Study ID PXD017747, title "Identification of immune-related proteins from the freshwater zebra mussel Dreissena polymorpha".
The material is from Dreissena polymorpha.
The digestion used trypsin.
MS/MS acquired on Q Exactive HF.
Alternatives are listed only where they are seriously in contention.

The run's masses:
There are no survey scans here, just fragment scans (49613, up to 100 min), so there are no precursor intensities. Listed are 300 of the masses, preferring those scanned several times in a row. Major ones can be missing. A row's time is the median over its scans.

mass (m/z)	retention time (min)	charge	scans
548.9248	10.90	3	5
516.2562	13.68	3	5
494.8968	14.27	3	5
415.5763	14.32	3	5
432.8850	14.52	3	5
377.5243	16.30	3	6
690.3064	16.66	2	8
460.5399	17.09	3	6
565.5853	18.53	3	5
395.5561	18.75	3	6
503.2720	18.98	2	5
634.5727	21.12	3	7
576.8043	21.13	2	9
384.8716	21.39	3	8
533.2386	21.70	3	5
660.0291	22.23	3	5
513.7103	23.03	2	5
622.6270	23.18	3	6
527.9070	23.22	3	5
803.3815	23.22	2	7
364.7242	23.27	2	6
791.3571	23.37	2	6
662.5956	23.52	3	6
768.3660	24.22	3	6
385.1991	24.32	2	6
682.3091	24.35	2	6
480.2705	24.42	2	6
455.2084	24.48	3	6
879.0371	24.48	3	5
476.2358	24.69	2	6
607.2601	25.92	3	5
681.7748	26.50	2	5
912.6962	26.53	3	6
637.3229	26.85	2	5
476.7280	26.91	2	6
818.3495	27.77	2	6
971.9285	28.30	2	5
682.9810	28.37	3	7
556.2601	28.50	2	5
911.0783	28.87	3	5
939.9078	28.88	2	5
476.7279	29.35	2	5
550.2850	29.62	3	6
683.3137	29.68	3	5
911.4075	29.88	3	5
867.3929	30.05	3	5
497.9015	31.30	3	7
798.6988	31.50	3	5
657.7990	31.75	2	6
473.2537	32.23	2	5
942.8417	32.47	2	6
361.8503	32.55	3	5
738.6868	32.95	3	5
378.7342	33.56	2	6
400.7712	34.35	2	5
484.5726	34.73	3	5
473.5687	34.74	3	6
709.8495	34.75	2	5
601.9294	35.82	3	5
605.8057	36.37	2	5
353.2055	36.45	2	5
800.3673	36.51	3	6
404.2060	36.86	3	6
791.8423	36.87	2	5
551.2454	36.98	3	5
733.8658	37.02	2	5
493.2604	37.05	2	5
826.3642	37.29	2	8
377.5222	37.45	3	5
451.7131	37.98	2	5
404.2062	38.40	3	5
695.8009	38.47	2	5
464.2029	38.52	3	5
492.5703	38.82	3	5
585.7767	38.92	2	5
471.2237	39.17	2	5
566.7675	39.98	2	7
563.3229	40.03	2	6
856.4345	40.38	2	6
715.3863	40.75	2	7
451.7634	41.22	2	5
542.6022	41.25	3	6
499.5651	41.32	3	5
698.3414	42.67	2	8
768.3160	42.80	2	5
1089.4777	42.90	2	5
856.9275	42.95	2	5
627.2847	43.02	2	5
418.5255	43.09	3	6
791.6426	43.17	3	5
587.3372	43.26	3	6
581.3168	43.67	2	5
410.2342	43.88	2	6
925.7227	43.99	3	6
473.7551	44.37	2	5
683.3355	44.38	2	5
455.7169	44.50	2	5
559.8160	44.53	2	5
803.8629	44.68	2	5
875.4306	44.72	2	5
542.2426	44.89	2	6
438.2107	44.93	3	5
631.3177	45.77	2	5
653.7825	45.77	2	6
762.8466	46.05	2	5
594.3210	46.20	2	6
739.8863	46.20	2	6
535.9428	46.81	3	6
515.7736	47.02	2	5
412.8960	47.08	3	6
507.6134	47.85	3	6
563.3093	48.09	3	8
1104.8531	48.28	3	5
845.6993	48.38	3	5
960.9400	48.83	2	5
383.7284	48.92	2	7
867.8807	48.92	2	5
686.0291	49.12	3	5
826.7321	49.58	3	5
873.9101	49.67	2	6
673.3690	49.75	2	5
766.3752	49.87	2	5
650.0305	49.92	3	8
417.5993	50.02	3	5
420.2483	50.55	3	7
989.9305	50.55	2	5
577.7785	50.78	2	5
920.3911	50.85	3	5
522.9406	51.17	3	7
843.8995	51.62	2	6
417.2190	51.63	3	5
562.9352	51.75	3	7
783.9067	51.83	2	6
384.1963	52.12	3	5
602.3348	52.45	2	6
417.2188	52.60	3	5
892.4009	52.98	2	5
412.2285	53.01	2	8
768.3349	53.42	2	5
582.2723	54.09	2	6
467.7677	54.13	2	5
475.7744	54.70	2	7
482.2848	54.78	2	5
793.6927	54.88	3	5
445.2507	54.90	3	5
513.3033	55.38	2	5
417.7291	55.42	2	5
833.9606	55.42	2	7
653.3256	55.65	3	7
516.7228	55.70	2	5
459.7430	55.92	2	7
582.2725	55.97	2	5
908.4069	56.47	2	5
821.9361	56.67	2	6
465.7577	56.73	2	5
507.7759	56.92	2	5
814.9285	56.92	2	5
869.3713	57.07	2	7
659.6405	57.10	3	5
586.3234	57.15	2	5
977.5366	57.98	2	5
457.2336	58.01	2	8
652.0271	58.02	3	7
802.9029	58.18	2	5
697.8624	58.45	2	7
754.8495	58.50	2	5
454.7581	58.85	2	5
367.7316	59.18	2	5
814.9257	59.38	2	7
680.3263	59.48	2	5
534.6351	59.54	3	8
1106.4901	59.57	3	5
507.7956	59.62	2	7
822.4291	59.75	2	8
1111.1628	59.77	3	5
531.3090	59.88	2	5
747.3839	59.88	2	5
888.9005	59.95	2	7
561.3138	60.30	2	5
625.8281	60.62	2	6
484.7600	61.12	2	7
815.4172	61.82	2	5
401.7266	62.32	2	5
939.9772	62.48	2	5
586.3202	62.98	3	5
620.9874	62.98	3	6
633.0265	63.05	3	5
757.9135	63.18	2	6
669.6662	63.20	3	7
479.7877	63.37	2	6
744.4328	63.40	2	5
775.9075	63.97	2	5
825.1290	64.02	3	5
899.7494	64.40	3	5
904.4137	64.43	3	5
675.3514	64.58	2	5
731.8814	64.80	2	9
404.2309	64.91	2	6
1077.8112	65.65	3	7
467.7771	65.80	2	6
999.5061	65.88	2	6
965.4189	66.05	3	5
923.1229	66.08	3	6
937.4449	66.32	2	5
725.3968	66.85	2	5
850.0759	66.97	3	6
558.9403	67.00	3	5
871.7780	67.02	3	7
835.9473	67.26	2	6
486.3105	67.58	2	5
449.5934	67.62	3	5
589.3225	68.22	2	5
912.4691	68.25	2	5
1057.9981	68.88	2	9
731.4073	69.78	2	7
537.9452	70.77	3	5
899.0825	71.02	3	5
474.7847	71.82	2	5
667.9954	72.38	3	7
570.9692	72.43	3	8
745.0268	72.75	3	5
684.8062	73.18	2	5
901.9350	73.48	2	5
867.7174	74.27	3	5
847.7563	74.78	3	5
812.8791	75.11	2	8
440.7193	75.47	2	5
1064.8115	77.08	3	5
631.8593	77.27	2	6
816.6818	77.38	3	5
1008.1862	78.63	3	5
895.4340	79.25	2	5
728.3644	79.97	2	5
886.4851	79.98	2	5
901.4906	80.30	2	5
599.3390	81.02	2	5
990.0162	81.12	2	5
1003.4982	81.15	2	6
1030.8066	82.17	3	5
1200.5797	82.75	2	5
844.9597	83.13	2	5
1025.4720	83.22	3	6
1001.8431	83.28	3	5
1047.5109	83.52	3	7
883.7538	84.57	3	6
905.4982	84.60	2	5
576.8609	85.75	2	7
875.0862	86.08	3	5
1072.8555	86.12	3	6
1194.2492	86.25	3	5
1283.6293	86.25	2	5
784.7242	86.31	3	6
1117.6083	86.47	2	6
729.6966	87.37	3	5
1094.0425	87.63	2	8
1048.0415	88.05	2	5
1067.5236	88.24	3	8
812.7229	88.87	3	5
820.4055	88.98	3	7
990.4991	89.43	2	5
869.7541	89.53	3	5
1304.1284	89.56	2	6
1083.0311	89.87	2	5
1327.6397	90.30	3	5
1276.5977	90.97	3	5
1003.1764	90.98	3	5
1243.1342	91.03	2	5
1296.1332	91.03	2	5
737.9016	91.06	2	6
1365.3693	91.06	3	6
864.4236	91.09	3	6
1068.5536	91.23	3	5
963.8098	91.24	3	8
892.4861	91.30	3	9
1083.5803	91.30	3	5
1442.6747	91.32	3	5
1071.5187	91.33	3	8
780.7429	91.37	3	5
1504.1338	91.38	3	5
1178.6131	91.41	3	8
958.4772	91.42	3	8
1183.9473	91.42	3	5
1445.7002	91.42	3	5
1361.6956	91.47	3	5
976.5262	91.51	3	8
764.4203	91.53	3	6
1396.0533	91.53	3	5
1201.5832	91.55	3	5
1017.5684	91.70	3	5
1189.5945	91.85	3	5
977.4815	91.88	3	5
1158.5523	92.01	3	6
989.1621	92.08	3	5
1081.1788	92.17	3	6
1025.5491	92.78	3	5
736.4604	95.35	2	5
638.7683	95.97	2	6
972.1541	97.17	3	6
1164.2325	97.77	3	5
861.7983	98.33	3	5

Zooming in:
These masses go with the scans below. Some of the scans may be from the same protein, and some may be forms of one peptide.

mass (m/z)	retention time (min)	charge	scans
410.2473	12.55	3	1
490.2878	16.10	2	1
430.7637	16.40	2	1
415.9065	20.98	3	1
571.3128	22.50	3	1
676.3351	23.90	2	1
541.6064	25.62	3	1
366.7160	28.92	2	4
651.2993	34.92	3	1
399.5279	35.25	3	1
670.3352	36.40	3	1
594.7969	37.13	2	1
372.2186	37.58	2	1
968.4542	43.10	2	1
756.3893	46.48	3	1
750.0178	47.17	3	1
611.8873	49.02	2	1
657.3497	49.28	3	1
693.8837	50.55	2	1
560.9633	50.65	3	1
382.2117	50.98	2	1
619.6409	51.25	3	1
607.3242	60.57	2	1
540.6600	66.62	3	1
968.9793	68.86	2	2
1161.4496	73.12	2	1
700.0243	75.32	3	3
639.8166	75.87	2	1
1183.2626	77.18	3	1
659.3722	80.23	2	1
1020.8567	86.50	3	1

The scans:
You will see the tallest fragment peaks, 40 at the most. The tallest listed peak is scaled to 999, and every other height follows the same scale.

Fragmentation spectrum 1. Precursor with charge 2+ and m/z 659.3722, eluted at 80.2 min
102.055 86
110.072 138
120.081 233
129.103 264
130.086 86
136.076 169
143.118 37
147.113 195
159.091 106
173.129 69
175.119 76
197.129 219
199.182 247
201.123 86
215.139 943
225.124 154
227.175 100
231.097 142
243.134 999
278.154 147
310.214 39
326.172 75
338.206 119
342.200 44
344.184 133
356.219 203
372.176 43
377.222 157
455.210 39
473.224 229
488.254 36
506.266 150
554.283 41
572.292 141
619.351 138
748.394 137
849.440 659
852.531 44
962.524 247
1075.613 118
Peak annotations: 102.055 a(1) | 129.103 y(1)-H2O | 130.086 y(1)-NH3 | 147.113 y(1) | 199.182 LL-CO internal | 215.139 a(2) | 225.124 b(2)-H2O | 227.175 LL internal | 231.097 TE internal | 243.134 b(2) | 278.154 y(2) | 326.172 ITE-H2O internal | 338.206 b(3)-H2O | 344.184 ITE internal | 356.219 b(3) | 372.176 EIE internal | 377.222 y(3) | 473.224 TEIE internal | 488.254 y(4)-H2O | 506.266 y(4) | 619.351 y(5) | 748.394 y(6) | 849.440 y(7) | 962.524 y(8) | 1075.613 y(9)
Putative peptide: ELLITEIEVMK 0.99
Protein: non-specific serine/threonine protein kinase (DPMN_004239, A0A9D4MPZ4)

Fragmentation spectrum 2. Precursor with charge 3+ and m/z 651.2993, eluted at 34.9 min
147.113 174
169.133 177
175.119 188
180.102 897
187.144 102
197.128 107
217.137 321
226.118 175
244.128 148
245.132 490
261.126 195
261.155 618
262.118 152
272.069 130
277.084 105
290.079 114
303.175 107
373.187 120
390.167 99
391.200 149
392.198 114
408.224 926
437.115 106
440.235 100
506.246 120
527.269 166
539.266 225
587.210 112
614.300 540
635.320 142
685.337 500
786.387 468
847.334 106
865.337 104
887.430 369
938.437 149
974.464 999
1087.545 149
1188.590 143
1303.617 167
Peak annotations: 175.119 y(1) | 197.128 b(2)-CH4SO | 261.126 b(2) | 272.069 EC[+57.0215]-H2O internal | 277.084 M[+15.9949]E internal | 290.079 EC[+57.0215] internal | 303.175 y(2) | 390.167 b(3) | 437.115 M[+15.9949]EC[+57.0215] internal | 440.235 y(3) | 527.269 y(4) | 614.300 y(5) | 685.337 y(6) | 786.387 y(7) | 847.334 b(7)-H2O | 865.337 b(7) | 887.430 y(8) | 974.464 y(9) | 1087.545 y(10) | 1188.590 y(11) | 1303.617 y(12)
Putative peptide: IM[+15.9949]EC[+57.0215]VDTISTTASSHQR 0.99
Protein: ATP-dependent 6-phosphofructokinase (DPMN_022614, A0A9D4NMT4)

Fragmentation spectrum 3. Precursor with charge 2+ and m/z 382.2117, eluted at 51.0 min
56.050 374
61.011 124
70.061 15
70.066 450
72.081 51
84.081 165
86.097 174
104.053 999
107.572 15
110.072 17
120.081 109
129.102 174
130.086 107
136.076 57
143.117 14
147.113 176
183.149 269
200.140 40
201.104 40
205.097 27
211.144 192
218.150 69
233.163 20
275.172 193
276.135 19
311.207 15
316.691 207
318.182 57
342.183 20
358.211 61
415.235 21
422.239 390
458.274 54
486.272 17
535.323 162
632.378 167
Peak annotations: 70.066 imm P | 84.081 imm K-NH3 | 86.097 imm L/I | 104.053 imm M | 120.081 imm F | 129.102 y(1)-H2O | 130.086 y(1)-NH3 | 147.113 y(1) | 183.149 PL-CO internal | 200.140 y(2)-H2O | 201.104 a(2) | 205.097 FG internal | 211.144 PL internal | 218.150 y(2) | 275.172 y(3) | 276.135 FGA internal | 316.691 y(6)++ | 318.182 LFG internal | 342.183 b(3) | 358.211 PLF internal | 415.235 PLFG internal | 422.239 y(4) | 486.272 PLFGA internal | 535.323 y(5) | 632.378 y(6)
Putative peptide: MPLFGAK 0.99
Protein: non-specific serine/threonine protein kinase (DPMN_004239, A0A9D4MPZ4)

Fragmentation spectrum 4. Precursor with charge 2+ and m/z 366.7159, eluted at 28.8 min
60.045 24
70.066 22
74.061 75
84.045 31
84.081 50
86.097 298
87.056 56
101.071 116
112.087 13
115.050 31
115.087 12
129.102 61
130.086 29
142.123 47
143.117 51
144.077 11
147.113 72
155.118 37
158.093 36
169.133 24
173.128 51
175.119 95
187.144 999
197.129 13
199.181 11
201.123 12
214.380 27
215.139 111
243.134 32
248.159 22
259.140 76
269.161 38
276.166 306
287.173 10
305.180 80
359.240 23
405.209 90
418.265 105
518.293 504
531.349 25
Peak annotations: 60.045 imm S | 74.061 imm T | 84.081 imm K-NH3 | 86.097 imm L/I | 87.056 a(2) | 115.050 b(2) | 129.102 y(1)-H2O | 130.086 y(1)-NH3 | 147.113 y(1) | 201.123 y(4)-NH3++ | 248.159 y(2) | 287.173 y(3)-H2O | 305.180 y(3) | 418.265 y(4) | 531.349 y(5)
Putative peptide: GGSLLGTK 0.95
Protein: ATP-dependent 6-phosphofructokinase (DPMN_022614, A0A9D4NMT4)

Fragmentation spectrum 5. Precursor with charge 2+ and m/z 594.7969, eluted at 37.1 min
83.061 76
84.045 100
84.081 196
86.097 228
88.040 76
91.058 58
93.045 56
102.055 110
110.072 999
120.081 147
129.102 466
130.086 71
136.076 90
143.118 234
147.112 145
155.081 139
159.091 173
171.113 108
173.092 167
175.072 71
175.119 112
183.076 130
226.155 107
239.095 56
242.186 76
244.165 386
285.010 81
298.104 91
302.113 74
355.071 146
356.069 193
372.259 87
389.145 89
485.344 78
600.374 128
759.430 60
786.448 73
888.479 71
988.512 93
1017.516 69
Peak annotations: 84.045 imm E-H2O | 84.081 imm K-NH3 | 86.097 imm L/I | 88.040 imm D | 102.055 a(1) | 129.102 y(1)-H2O | 130.086 y(1)-NH3 | 147.112 y(1) | 159.091 imm W | 173.092 a(2) | 183.076 b(2)-H2O | 226.155 y(2)-H2O | 244.165 y(2) | 298.104 b(3)-H2O | 372.259 y(3) | 389.145 DSW internal | 485.344 y(4) | 600.374 y(5) | 786.448 y(6) | 988.512 y(8)
Putative peptide: EADSWDLKPK 0.99
Protein: Aspartyl aminopeptidase (DPMN_074403, A0A9D3YJQ0)

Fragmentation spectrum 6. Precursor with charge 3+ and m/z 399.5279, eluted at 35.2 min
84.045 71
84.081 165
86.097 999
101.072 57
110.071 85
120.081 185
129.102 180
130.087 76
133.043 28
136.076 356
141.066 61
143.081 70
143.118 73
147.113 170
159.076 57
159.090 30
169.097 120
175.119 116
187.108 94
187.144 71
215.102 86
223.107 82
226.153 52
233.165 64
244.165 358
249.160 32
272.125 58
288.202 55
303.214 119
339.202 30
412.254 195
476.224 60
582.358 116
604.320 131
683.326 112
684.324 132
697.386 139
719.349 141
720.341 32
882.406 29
Peak annotations: 84.081 imm K-NH3 | 86.097 imm L/I | 129.102 y(1)-H2O | 130.087 y(1)-NH3 | 136.076 imm Y | 143.118 a(2) | 147.113 y(1) | 159.090 imm W | 303.214 y(2) | 476.224 y(7)-H2O++ | 604.320 y(4) | 719.349 y(5) | 882.406 y(6)
Putative peptide: LGGSYDWDRK 0.90
Protein: Valine--tRNA ligase (DPMN_092184, A0A9D4R1F4)

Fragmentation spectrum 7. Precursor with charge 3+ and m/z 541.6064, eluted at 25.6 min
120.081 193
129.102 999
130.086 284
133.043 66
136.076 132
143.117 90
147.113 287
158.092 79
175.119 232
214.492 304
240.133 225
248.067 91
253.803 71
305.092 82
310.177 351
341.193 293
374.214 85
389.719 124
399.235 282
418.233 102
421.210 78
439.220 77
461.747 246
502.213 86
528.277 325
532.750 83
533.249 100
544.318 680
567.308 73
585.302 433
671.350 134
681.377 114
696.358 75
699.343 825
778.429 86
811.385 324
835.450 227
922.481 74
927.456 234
Peak annotations: 129.102 y(1)-H2O | 130.086 y(1)-NH3 | 136.076 imm Y | 147.113 y(1) | 310.177 y(2) | 399.235 b(3) | 421.210 y(3)-H2O | 439.220 y(3) | 502.213 DEKE internal | 528.277 b(4) | 567.308 y(4) | 585.302 b(5) | 671.350 a(6) | 696.358 y(5) | 699.343 b(6) | 811.385 y(6) | 927.456 b(8)
Putative peptide: RLEEGNLDEKEYK 0.99
Protein: Valine--tRNA ligase (DPMN_092184, A0A9D4R1F4)

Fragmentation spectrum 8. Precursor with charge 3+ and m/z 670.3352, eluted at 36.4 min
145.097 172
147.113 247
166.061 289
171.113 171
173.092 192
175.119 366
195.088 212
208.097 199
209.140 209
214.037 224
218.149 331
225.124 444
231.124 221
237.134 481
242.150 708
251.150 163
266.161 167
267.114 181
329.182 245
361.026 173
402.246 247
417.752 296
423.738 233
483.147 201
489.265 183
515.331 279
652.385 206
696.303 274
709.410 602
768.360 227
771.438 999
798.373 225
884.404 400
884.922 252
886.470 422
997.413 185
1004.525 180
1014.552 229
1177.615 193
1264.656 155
Peak annotations: 147.113 y(1) | 218.149 y(2) | 225.124 b(2)-NH3 | 242.150 b(2) | 329.182 y(3)-NH3 | 771.438 y(7) | 798.373 y(14)++ | 886.470 y(8) | 1014.552 y(9) | 1177.615 y(10) | 1264.656 y(11)
Putative peptide: LQTASDESYKDPTNLQAK 0.99
Protein: Spectrin alpha chain (DPMN_193545, A0A9D4BBQ2)

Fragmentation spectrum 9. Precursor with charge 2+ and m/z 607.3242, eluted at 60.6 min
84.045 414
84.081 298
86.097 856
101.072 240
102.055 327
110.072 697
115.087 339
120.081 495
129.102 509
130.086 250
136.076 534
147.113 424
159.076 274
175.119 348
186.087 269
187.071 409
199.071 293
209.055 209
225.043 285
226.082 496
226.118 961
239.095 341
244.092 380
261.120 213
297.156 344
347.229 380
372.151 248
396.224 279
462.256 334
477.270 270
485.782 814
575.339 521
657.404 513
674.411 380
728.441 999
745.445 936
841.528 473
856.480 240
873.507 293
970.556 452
Peak annotations: 84.045 imm E-H2O | 84.081 imm K-NH3 | 86.097 imm L/I | 101.072 imm Q | 102.055 a(1) | 129.102 y(1)-H2O | 130.086 y(1)-NH3 | 147.113 y(1) | 226.082 b(2)-H2O | 226.118 PQ internal | 244.092 b(2) | 297.156 PQA internal | 347.229 y(3) | 396.224 PQAV internal | 462.256 y(4) | 477.270 y(9)-NH3++ | 485.782 y(9)++ | 575.339 y(5) | 674.411 y(6) | 745.445 y(7) | 856.480 y(8)-NH3 | 873.507 y(8) | 970.556 y(9)
Putative peptide: ENPQAVIDSLK 0.99
Protein: non-specific serine/threonine protein kinase (DPMN_004239, A0A9D4MPZ4)

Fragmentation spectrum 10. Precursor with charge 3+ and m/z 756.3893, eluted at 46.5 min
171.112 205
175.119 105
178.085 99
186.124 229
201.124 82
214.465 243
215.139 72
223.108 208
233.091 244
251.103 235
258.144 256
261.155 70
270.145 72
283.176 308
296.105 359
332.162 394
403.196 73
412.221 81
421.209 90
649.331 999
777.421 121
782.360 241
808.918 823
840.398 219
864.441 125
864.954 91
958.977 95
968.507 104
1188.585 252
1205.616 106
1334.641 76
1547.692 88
Peak annotations: 171.112 VA internal | 186.124 y(2)-H2O | 223.108 a(2) | 233.091 b(2)-H2O | 251.103 b(2) | 258.144 KE internal | 261.155 y(3) | 283.176 PGK internal | 332.162 b(3)-H2O | 403.196 b(4)-H2O | 412.221 EPGK internal | 421.209 b(4) | 649.331 b(6) | 777.421 y(8) | 808.918 b(15)++ | 864.441 y(17)-H2O++ | 1188.585 y(12)-NH3 | 1205.616 y(12) | 1334.641 y(13)
Putative peptide: YSVAVEPGKEGEEIKPGSFGGK with an M+2 precursor 0.90
Protein: ATP-dependent 6-phosphofructokinase (DPMN_022614, A0A9D4NMT4)

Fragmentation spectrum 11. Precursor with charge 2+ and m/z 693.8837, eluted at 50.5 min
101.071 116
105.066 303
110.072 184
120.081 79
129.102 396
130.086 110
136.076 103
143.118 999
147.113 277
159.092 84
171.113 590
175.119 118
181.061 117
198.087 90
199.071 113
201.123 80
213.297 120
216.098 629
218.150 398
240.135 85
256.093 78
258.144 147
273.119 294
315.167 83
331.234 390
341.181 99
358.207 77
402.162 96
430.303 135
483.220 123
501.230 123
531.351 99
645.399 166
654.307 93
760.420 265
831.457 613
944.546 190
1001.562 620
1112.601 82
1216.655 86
Peak annotations: 101.071 imm Q | 129.102 y(1)-H2O | 130.086 y(1)-NH3 | 143.118 a(2) | 147.113 y(1) | 171.113 b(2) | 198.087 SQ-H2O internal | 201.123 y(2)-NH3 | 216.098 SQ internal | 218.150 y(2) | 240.135 b(3)-H2O | 258.144 b(3) | 273.119 SQG internal | 315.167 NTV internal | 331.234 y(3) | 402.162 ADNT internal | 430.303 y(4) | 531.351 y(5) | 645.399 y(6) | 760.420 y(7) | 831.457 y(8) | 944.546 y(9) | 1001.562 y(10) | 1112.601 y(11)-NH3 | 1216.655 y(12)
Putative peptide: GISQGLADNTVIAK 0.99
Protein: threonine--tRNA ligase (DPMN_048285, A0A9D4DAY6)

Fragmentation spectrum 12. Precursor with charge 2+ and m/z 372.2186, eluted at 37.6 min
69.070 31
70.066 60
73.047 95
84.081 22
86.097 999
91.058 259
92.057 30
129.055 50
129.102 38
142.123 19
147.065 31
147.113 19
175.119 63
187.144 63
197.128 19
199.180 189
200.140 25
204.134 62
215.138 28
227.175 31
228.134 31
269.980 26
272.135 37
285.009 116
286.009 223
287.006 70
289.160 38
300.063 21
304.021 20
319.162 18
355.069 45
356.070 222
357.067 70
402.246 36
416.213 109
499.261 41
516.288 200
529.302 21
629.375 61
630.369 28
Peak annotations: 70.066 imm P | 84.081 imm K-NH3 | 86.097 imm L/I | 129.102 y(1)-H2O | 147.113 y(1) | 187.144 a(2) | 197.128 b(2)-H2O | 204.134 y(2) | 215.138 b(2) | 319.162 y(3) | 416.213 y(4) | 529.302 y(5)
Putative peptide: ITLPDGK 0.98
Protein: threonine--tRNA ligase (DPMN_048285, A0A9D4DAY6)

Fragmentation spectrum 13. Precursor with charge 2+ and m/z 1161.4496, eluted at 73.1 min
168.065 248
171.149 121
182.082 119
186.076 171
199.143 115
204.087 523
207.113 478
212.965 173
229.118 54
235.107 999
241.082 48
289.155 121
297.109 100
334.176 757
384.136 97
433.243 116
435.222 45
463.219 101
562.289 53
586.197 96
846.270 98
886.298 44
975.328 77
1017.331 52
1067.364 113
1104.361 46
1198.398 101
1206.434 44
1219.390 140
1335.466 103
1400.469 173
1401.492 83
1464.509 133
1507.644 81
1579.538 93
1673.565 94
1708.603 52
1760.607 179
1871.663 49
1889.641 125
Peak annotations: 171.149 VV-CO internal | 182.082 y(1) | 199.143 VV internal | 207.113 a(2) | 229.118 VE internal | 235.107 b(2) | 297.109 y(2) | 334.176 b(3) | 384.136 DMH internal | 433.243 b(4) | 562.289 b(5) | 1067.364 y(8) | 1198.398 y(9) | 1400.469 y(11) | 1507.644 b(13) | 1673.565 y(13) | 1760.607 y(14) | 1871.663 y(15)-H2O | 1889.641 y(15)
Putative peptide: AYVVESC[+57.0215]ISDMHDMEEEDY 0.99
Protein: ATP-dependent 6-phosphofructokinase (DPMN_022614, A0A9D4NMT4)

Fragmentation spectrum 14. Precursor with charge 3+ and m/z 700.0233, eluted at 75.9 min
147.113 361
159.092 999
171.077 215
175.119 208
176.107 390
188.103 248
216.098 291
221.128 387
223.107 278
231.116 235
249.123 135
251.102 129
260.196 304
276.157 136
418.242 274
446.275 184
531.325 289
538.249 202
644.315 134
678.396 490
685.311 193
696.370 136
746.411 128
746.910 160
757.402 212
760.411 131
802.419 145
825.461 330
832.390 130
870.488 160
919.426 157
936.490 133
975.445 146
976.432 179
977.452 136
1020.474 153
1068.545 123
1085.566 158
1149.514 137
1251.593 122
Peak annotations: 147.113 y(1) | 159.092 imm W | 188.103 a(2) | 216.098 b(2) | 260.196 y(2) | 446.275 y(3) | 746.411 y(11)++ | 746.910 y(11)++ iso1 | 760.411 y(5) | 802.419 y(12)-NH3++ | 1068.545 y(8)-NH3 | 1085.566 y(8)
Putative peptide: NTDFEHRLPLDQWWLK 0.90
Protein: ATP-dependent 6-phosphofructokinase (DPMN_022614, A0A9D4NMT4)
Apparently also in the isolation window: GKLC[+57.0215]GGALLC[+57.0215]DQFFITAAR, charge 3, m/z 700.02; its peaks: 175.119 y(1) | 418.242 y(4) | 531.325 y(5) | 644.315 b(7) | 678.396 y(6) | 757.402 b(8) | 825.461 y(7) | 870.488 b(9)

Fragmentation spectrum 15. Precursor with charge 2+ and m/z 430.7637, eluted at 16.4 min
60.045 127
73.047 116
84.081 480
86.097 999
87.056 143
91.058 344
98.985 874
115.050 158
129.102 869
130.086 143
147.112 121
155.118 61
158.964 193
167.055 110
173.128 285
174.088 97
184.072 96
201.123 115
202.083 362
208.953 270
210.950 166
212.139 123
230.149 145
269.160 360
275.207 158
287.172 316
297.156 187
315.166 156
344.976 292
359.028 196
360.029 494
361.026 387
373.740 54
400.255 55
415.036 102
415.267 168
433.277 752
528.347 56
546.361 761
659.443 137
Compared with scan 4, this peptide measures about 128.10 Da heavier. Recurring here: scan 4's b(2) and y(1). Moved by the same mass: that scan's y(3) to 433.277 (y(4) here), y(4) to 546.361 (y(5) here), y(5) to 659.443 (y(6) here).
Peak annotations: 60.045 imm S | 84.081 imm K-NH3 | 86.097 imm L/I | 87.056 a(2) | 115.050 b(2) | 129.102 y(1)-H2O | 130.086 y(1)-NH3 | 147.112 y(1) | 173.128 SL-CO internal | 174.088 a(3) | 184.072 b(3)-H2O | 201.123 SL internal | 202.083 b(3) | 212.139 TK-H2O internal | 230.149 TK internal | 275.207 y(2) | 287.172 a(4) | 297.156 b(4)-H2O | 315.166 b(4) | 373.740 y(7)++ | 400.255 LGTK internal | 415.267 y(4)-H2O | 433.277 y(4) | 528.347 y(5)-H2O | 546.361 y(5) | 659.443 y(6)
Putative peptide: GGSLLGTKK 0.99
Protein: ATP-dependent 6-phosphofructokinase (DPMN_022614, A0A9D4NMT4)

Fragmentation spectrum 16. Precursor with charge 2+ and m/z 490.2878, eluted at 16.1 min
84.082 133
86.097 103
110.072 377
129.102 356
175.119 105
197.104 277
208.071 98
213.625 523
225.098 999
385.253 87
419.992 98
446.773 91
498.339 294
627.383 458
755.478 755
Peak annotations: 84.082 imm K-NH3 | 86.097 imm L/I | 110.072 imm H | 175.119 y(1) | 197.104 a(2) | 225.098 b(2) | 385.253 y(3) | 446.773 y(7)++ | 498.339 y(4) | 627.383 y(5) | 755.478 y(6)
Putative peptide: SHKELPLR 0.99
Protein: threonine--tRNA ligase (DPMN_048285, A0A9D4DAY6)

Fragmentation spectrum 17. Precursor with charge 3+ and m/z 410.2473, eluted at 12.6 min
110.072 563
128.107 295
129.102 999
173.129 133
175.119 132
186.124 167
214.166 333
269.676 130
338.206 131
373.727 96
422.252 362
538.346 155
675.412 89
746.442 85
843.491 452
Peak annotations: 110.072 imm H | 173.129 a(2) | 175.119 y(1) | 186.124 GK internal | 269.676 y(4)++ | 338.206 y(5)++ | 373.727 y(6)++ | 422.252 y(7)++ | 538.346 y(4) | 675.412 y(5) | 746.442 y(6) | 843.491 y(7)
Putative peptide: VTGKPAHHLLR 0.99
Protein: Tryptophan--tRNA ligase, cytoplasmic (DPMN_097311, A0A9D4R5M3)

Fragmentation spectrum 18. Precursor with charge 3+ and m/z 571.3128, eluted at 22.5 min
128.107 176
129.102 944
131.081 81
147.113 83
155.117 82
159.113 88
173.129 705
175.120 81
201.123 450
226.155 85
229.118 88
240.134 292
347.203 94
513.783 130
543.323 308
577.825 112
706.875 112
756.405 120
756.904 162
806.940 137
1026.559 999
Peak annotations: 173.129 a(2) | 175.120 y(1) | 201.123 b(2) | 226.155 KP internal | 229.118 VE internal | 347.203 y(3) | 513.783 y(9)++ | 543.323 y(5) | 577.825 y(10)++ | 706.875 y(12)++ | 756.405 y(13)++ | 756.904 y(13)++ iso1 | 806.940 y(14)++ | 1026.559 y(9)
Putative peptide: VTVEEKPKEEPVATR 0.99
Protein: non-specific serine/threonine protein kinase (DPMN_004239, A0A9D4MPZ4)

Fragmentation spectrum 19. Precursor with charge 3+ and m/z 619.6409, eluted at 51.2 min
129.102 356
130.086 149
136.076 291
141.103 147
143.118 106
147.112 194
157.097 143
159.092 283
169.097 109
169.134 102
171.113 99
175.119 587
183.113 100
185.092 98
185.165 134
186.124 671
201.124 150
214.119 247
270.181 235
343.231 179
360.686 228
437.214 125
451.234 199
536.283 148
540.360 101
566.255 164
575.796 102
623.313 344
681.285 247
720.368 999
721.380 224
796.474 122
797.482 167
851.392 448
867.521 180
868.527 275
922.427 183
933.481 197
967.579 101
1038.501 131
Peak annotations: 175.119 y(1) | 186.124 a(2) | 214.119 b(2) | 270.181 VLG internal | 360.686 y(6)++ | 437.214 y(3) | 536.283 y(4) | 623.313 y(5) | 720.368 y(6) | 933.481 y(9)
Putative peptide: NVLGHM[+15.9949]QQGGVPSVFDR 0.90
Protein: ATP-dependent 6-phosphofructokinase (DPMN_022614, A0A9D4NMT4)
Apparently also in the isolation window: WDHPGQNTAGLDDFER, charge 3, m/z 619.94; its peaks: 566.255 y(4) | 681.285 y(5) | 851.392 y(7) | 922.427 y(8)

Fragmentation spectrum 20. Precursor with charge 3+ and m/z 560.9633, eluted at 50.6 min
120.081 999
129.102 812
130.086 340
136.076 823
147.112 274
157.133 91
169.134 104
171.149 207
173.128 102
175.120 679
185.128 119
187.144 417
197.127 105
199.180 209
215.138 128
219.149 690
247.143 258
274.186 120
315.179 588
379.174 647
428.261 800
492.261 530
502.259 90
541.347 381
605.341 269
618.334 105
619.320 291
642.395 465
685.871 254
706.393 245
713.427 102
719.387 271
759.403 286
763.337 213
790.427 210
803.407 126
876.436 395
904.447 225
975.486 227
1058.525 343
Peak annotations: 120.081 imm F | 175.120 y(1) | 187.144 TL-CO internal | 197.127 TL-H2O internal | 215.138 TL internal | 219.149 a(2) | 247.143 b(2) | 315.179 y(3)-CH4SO | 379.174 y(3) | 428.261 y(4)-CH4SO | 492.261 y(4) | 541.347 y(5)-CH4SO | 605.341 y(5) | 619.320 b(5) | 642.395 y(6)-CH4SO | 706.393 y(6) | 713.427 y(7)-CH4SO | 803.407 b(7) | 904.447 b(8) | 975.486 b(9) | 1058.525 b(10)-H2O
Putative peptide: VFTRDPSTATLLGM[+15.9949]R 0.99
Protein: ATP-dependent 6-phosphofructokinase (DPMN_022614, A0A9D4NMT4)

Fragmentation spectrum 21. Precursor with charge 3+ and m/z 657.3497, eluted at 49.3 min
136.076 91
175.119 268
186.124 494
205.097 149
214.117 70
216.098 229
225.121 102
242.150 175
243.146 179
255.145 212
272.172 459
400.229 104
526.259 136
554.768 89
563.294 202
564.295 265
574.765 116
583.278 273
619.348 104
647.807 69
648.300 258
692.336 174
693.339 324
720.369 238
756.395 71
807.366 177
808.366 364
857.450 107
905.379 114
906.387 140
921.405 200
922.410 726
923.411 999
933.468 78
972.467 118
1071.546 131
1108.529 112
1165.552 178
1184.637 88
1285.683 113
Peak annotations: 175.119 y(1) | 243.146 b(2) | 720.369 y(6) | 933.468 y(9)
Putative peptide: KNVLGHMQQGGVPSVFDR with an M+1 precursor 0.40
Protein: ATP-dependent 6-phosphofructokinase (DPMN_022614, A0A9D4NMT4), if the peptide is right

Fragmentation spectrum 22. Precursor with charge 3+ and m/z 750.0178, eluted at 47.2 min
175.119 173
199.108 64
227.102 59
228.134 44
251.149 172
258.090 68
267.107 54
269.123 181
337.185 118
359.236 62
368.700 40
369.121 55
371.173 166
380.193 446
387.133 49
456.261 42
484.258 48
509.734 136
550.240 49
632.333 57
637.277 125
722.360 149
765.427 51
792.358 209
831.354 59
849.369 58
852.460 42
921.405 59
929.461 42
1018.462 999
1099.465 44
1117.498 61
Peak annotations: 175.119 y(1) | 199.108 PE-CO internal | 227.102 PE internal | 269.123 PNG internal | 359.236 y(3) | 369.121 PEC[+57.0215]-H2O internal | 387.133 PEC[+57.0215] internal | 456.261 y(4)-H2O | 509.734 y(9)++ | 550.240 b(10)-H2O++ | 632.333 y(6) | 792.358 y(7) | 831.354 b(7)-H2O | 849.369 b(7) | 921.405 y(8) | 1018.462 y(9) | 1099.465 b(10)-H2O | 1117.498 b(10)
Putative peptide: EGQKQDYPNGIPEC[+57.0215]GTDALR 0.90
Protein: Valine--tRNA ligase (DPMN_092184, A0A9D4R1F4)

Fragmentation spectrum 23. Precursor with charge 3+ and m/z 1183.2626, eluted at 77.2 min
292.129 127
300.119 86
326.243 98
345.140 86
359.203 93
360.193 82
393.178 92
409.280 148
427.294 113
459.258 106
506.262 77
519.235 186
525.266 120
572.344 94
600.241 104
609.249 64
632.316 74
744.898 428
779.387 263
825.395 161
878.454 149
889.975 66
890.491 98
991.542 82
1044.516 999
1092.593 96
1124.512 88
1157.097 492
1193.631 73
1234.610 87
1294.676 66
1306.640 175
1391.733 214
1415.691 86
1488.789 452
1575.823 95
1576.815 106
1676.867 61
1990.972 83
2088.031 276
Peak annotations: 292.129 YQ internal | 300.119 DPS internal | 326.243 b(3) | 345.140 QTD internal | 359.203 y(3) | 393.178 TYQ internal | 409.280 b(4)-H2O | 427.294 b(4) | 506.262 LTYQ internal | 519.235 y(4) | 525.266 PSDPK internal | 572.344 b(5)-H2O | 600.241 PPGC[+57.0215]TS internal | 632.316 y(5) | 744.898 y(13)++ | 779.387 y(6) | 878.454 y(7) | 991.542 y(8) | 1044.516 y(19)++ | 1092.593 y(9) | 1157.097 y(21)++ | 1193.631 y(10) | 1294.676 y(11) | 1306.640 y(24)++ | 1391.733 y(12) | 1488.789 y(13) | 1575.823 y(14) | 1576.815 y(14) iso1 | 1676.867 y(15) | 1990.972 y(18) | 2088.031 y(19)
Putative peptide: LVLTYQTDPSDPKPPGC[+57.0215]TSPPTTTLVFIC[+57.0215]PSR with an M+2 precursor 0.98
Protein: Secreted protein (DPMN_052491, A0A9D4CLL1)

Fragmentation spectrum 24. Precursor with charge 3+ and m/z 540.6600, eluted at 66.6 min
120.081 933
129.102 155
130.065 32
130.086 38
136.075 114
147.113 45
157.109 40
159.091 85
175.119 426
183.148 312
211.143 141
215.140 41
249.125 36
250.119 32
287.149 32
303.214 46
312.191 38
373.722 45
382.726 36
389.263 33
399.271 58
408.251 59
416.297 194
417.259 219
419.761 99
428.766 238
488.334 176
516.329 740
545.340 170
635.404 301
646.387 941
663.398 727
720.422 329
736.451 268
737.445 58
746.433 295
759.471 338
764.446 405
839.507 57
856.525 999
Peak annotations: 120.081 imm F | 157.109 y(1)-H2O | 175.119 y(1) | 183.148 PL-CO internal | 211.143 PL internal | 215.140 LT internal | 249.125 FT internal | 287.149 b(2)-NH3 | 303.214 y(2) | 312.191 TPL internal | 373.722 b(6)-H2O++ | 382.726 b(6)++ | 389.263 a(3) | 399.271 y(3)-NH3 | 416.297 y(3) | 417.259 b(3) | 419.761 y(7)-H2O++ | 428.766 y(7)++ | 488.334 a(4) | 516.329 b(4) | 545.340 y(4) | 635.404 a(5) | 646.387 y(5) | 663.398 b(5) | 736.451 a(6) | 746.433 b(6)-H2O | 759.471 y(6) | 764.446 b(6) | 856.525 y(7)
Putative peptide: RFLVFTPLTELKR 0.99
Protein: ATP-dependent 6-phosphofructokinase (DPMN_022614, A0A9D4NMT4)

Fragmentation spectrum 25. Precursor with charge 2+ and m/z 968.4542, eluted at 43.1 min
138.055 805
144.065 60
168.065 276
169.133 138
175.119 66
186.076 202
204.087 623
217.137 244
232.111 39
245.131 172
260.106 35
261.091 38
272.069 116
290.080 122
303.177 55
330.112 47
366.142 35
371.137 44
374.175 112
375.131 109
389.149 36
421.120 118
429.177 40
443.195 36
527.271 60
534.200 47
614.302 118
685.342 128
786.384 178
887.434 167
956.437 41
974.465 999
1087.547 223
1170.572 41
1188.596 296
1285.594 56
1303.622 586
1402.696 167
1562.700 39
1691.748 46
Against scan 2, the neutral mass is about 15.98 Da lighter. Shared peaks include that scan's y(5), y(6), y(7), y(8), y(9), y(10), y(11) and y(12). Moved by the same mass: that scan's b(3) to 374.175.
Peak annotations: 175.119 y(1) | 217.137 a(2) | 232.111 C[+57.0215]V-CO internal | 245.131 b(2) | 260.106 C[+57.0215]V internal | 261.091 ME internal | 272.069 EC[+57.0215]-H2O internal | 290.080 EC[+57.0215] internal | 303.177 y(2) | 371.137 EC[+57.0215]V-H2O internal | 374.175 b(3) | 375.131 C[+57.0215]VD internal | 389.149 EC[+57.0215]V internal | 421.120 MEC[+57.0215] internal | 527.271 y(4) | 534.200 b(4) | 614.302 y(5) | 685.342 y(6) | 786.384 y(7) | 887.434 y(8) | 974.465 y(9) | 1087.547 y(10) | 1188.596 y(11) | 1303.622 y(12) | 1402.696 y(13) | 1691.748 y(15)
Putative peptide: IMEC[+57.0215]VDTISTTASSHQR 0.90
Protein: ATP-dependent 6-phosphofructokinase (DPMN_022614, A0A9D4NMT4)

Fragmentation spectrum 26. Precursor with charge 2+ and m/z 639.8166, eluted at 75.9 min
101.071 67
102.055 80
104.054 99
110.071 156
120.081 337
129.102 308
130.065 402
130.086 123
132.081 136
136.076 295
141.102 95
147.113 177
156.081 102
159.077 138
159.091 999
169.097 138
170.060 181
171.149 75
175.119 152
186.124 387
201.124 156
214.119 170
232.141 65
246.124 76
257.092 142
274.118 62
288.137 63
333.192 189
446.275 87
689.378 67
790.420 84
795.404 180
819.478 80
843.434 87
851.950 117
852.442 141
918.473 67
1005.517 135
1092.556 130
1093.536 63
Peak annotations: 129.102 y(1)-H2O | 130.086 y(1)-NH3 | 147.113 y(1) | 159.091 imm W | 246.124 a(2) | 274.118 b(2) | 333.192 y(2) | 446.275 y(3) | 689.378 y(5) | 790.420 y(6) | 918.473 y(8) | 1005.517 y(9) | 1092.556 y(10)
Putative peptide: WSSGATGWLWK 0.99
Protein: Uncharacterized protein (DPMN_027650, A0A9D4LVQ1)

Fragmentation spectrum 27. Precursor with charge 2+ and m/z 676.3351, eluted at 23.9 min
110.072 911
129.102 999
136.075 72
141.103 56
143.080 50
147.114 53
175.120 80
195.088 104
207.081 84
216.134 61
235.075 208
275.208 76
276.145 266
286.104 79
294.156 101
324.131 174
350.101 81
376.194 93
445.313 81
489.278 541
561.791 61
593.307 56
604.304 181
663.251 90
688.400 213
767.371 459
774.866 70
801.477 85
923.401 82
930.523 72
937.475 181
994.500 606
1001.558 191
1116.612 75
Peak annotations: 129.102 y(1)-H2O | 147.114 y(1) | 207.081 a(2) | 235.075 b(2) | 275.208 y(2) | 286.104 b(3)-CH4SO | 350.101 b(3) | 445.313 y(4) | 593.307 y(11)-H2O++ | 688.400 y(6) | 801.477 y(7) | 930.523 y(8) | 1001.558 y(9)
Putative peptide: M[+15.9949]SDAEINEGLKK with an M+1 precursor 0.99
Protein: non-specific serine/threonine protein kinase (DPMN_004239, A0A9D4MPZ4)

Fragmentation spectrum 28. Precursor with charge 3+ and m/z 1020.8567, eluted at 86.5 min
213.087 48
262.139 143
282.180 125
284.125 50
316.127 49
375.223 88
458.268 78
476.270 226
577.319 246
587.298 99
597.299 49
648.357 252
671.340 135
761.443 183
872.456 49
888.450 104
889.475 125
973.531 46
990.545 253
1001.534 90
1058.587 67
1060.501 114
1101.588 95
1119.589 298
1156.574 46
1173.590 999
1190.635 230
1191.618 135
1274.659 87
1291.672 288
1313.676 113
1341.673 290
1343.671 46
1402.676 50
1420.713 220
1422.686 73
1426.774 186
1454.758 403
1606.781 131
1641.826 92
Peak annotations: 213.087 DP internal | 262.139 y(2) | 282.180 PAL internal | 284.125 PEG internal | 316.127 WE internal | 375.223 y(3) | 458.268 b(4) | 476.270 y(4) | 577.319 y(5) | 587.298 b(11)++ | 597.299 PALWE internal | 648.357 y(6) | 671.340 b(13)++ | 761.443 y(7) | 888.450 b(8) | 973.531 y(9)-NH3 | 990.545 y(9) | 1001.534 b(9) | 1101.588 y(10)-H2O | 1119.589 y(10) | 1156.574 b(11)-NH3 | 1173.590 b(11) | 1190.635 y(11) | 1274.659 y(12)-NH3 | 1291.672 y(12) | 1313.676 a(13) | 1341.673 b(13) | 1343.671 b(25)++ | 1420.713 y(13) | 1426.774 a(14) | 1454.758 b(14) | 1606.781 y(14)
Putative peptide: LSTRPEGFLGDPALWETAETQLATTLDK 0.99
Protein: threonine--tRNA ligase (DPMN_048285, A0A9D4DAY6)

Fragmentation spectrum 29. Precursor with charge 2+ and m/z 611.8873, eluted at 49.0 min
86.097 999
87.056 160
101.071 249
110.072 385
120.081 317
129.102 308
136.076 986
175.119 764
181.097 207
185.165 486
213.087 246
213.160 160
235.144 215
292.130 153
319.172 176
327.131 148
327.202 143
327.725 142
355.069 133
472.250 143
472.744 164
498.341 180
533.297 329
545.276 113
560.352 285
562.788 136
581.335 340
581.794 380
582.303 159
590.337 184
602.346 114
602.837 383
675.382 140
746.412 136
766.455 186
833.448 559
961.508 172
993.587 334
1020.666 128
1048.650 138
Peak annotations: 86.097 imm L/I | 87.056 imm N | 175.119 y(1) | 185.165 a(2) | 213.160 b(2) | 327.202 b(3) | 327.725 y(5)++ | 498.341 y(4) | 766.455 y(6)-NH3 | 993.587 y(8)-NH3 | 1048.650 b(9)
Putative peptide: LVNIERPILR 0.98
Protein: Aspartyl aminopeptidase (DPMN_074403, A0A9D3YJQ0)

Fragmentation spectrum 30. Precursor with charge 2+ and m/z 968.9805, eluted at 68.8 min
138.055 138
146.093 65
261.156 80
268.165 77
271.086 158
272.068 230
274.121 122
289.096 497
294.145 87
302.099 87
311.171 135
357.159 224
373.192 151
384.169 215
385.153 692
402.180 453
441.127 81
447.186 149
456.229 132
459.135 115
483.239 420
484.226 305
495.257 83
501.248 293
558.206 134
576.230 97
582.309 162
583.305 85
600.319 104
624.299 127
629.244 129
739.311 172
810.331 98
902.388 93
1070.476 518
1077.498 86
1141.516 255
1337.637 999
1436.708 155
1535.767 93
Peak annotations: 261.156 y(2) | 268.165 PVA internal | 271.086 b(2)-H2O | 272.068 b(2)-NH3 | 274.121 C[+57.0215]I internal | 289.096 b(2) | 373.192 C[+57.0215]IV internal | 384.169 b(3)-H2O | 385.153 b(3)-NH3 | 402.180 b(3) | 447.186 PAYD internal | 483.239 b(4)-H2O | 484.226 b(4)-NH3 | 495.257 y(4) | 501.248 b(4) | 576.230 PAYDE internal | 582.309 b(5)-H2O | 600.319 b(5) | 624.299 y(5) | 902.388 y(7) | 1070.476 y(9) | 1141.516 y(10) | 1337.637 y(12) | 1436.708 y(13) | 1535.767 y(14)
Putative peptide: QC[+57.0215]IVVPVAPAYDEYANK 0.99
Protein: threonine--tRNA ligase (DPMN_048285, A0A9D4DAY6)

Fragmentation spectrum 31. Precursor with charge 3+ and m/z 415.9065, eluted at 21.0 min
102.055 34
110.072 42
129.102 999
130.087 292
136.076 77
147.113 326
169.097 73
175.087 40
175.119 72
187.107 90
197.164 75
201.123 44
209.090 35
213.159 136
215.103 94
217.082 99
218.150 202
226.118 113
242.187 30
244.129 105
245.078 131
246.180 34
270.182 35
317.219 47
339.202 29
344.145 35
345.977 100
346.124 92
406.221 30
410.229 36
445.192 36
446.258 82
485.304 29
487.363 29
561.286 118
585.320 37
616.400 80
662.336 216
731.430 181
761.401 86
Peak annotations: -
Putative peptide: not identified

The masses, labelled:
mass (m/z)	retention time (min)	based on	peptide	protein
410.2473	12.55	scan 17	VTGKPAHHLLR	Tryptophan--tRNA ligase, cytoplasmic (A0A9D4R5M3)
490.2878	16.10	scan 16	SHKELPLR	threonine--tRNA ligase (A0A9D4DAY6)
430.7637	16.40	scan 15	GGSLLGTKK	ATP-dependent 6-phosphofructokinase (A0A9D4NMT4)
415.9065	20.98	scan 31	no label	-
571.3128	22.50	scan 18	VTVEEKPKEEPVATR	non-specific serine/threonine protein kinase (A0A9D4MPZ4)
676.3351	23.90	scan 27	M[+15.9949]SDAEINEGLKK with an M+1 precursor	non-specific serine/threonine protein kinase (A0A9D4MPZ4)
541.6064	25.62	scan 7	RLEEGNLDEKEYK	Valine--tRNA ligase (A0A9D4R1F4)
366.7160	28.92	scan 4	GGSLLGTK	ATP-dependent 6-phosphofructokinase (A0A9D4NMT4)
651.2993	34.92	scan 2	IM[+15.9949]EC[+57.0215]VDTISTTASSHQR	ATP-dependent 6-phosphofructokinase (A0A9D4NMT4)
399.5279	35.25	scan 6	LGGSYDWDRK	Valine--tRNA ligase (A0A9D4R1F4)
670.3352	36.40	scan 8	LQTASDESYKDPTNLQAK	Spectrin alpha chain (A0A9D4BBQ2)
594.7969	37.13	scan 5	EADSWDLKPK	Aspartyl aminopeptidase (A0A9D3YJQ0)
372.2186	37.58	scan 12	ITLPDGK	threonine--tRNA ligase (A0A9D4DAY6)
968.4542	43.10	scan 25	IMEC[+57.0215]VDTISTTASSHQR	ATP-dependent 6-phosphofructokinase (A0A9D4NMT4)
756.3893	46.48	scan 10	YSVAVEPGKEGEEIKPGSFGGK with an M+2 precursor	ATP-dependent 6-phosphofructokinase (A0A9D4NMT4)
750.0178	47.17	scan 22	EGQKQDYPNGIPEC[+57.0215]GTDALR	Valine--tRNA ligase (A0A9D4R1F4)
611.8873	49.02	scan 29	LVNIERPILR	Aspartyl aminopeptidase (A0A9D3YJQ0)
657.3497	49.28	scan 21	KNVLGHMQQGGVPSVFDR with an M+1 precursor (only a guess)	ATP-dependent 6-phosphofructokinase (A0A9D4NMT4), if the peptide is right
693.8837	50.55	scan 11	GISQGLADNTVIAK	threonine--tRNA ligase (A0A9D4DAY6)
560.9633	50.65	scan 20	VFTRDPSTATLLGM[+15.9949]R	ATP-dependent 6-phosphofructokinase (A0A9D4NMT4)
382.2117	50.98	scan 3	MPLFGAK	non-specific serine/threonine protein kinase (A0A9D4MPZ4)
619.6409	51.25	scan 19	NVLGHM[+15.9949]QQGGVPSVFDR	ATP-dependent 6-phosphofructokinase (A0A9D4NMT4)
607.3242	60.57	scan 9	ENPQAVIDSLK	non-specific serine/threonine protein kinase (A0A9D4MPZ4)
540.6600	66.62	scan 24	RFLVFTPLTELKR	ATP-dependent 6-phosphofructokinase (A0A9D4NMT4)
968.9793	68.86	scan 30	QC[+57.0215]IVVPVAPAYDEYANK	threonine--tRNA ligase (A0A9D4DAY6)
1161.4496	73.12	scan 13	AYVVESC[+57.0215]ISDMHDMEEEDY	ATP-dependent 6-phosphofructokinase (A0A9D4NMT4)
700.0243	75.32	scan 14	NTDFEHRLPLDQWWLK	ATP-dependent 6-phosphofructokinase (A0A9D4NMT4)
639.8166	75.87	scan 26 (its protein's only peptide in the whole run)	WSSGATGWLWK	Uncharacterized protein (A0A9D4LVQ1) (rests on one peptide)
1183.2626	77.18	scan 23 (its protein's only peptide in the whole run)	LVLTYQTDPSDPKPPGC[+57.0215]TSPPTTTLVFIC[+57.0215]PSR with an M+2 precursor	Secreted protein (A0A9D4CLL1) (rests on one peptide)
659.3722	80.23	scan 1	ELLITEIEVMK	non-specific serine/threonine protein kinase (A0A9D4MPZ4)
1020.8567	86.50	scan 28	LSTRPEGFLGDPALWETAETQLATTLDK	threonine--tRNA ligase (A0A9D4DAY6)

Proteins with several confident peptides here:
- Scans 1, 3, 9, 18 and 27: 5 peptides of non-specific serine/threonine protein kinase (DPMN_004239, A0A9D4MPZ4). These scans cover residues 7-13, 82-92, 166-180, 188-199 and 251-261 of its 486 residues.
- Scans 2, 4, 10, 13, 14, 15, 19, 20, 24 and 25: 9 peptides of ATP-dependent 6-phosphofructokinase (DPMN_022614, A0A9D4NMT4). These scans cover residues 11-32, 201-217, 496-504, 692-708, 736-750, 752-780 and 795-813 of its 813 residues. Scan 21 may belong here too.
- Scans 5 and 29: 2 peptides of Aspartyl aminopeptidase (DPMN_074403, A0A9D3YJQ0). These scans cover residues 45-54 and 145-154 of its 470 residues.
- Scans 6, 7 and 22: 3 peptides of Valine--tRNA ligase (DPMN_092184, A0A9D4R1F4). These scans cover residues 231-240, 683-695 and 699-718 of its 1059 residues.
- Scans 11, 12, 16, 28 and 30: 5 peptides of threonine--tRNA ligase (DPMN_048285, A0A9D4DAY6). These scans cover residues 60-66, 83-96, 400-407, 472-499 and 595-611 of its 703 residues.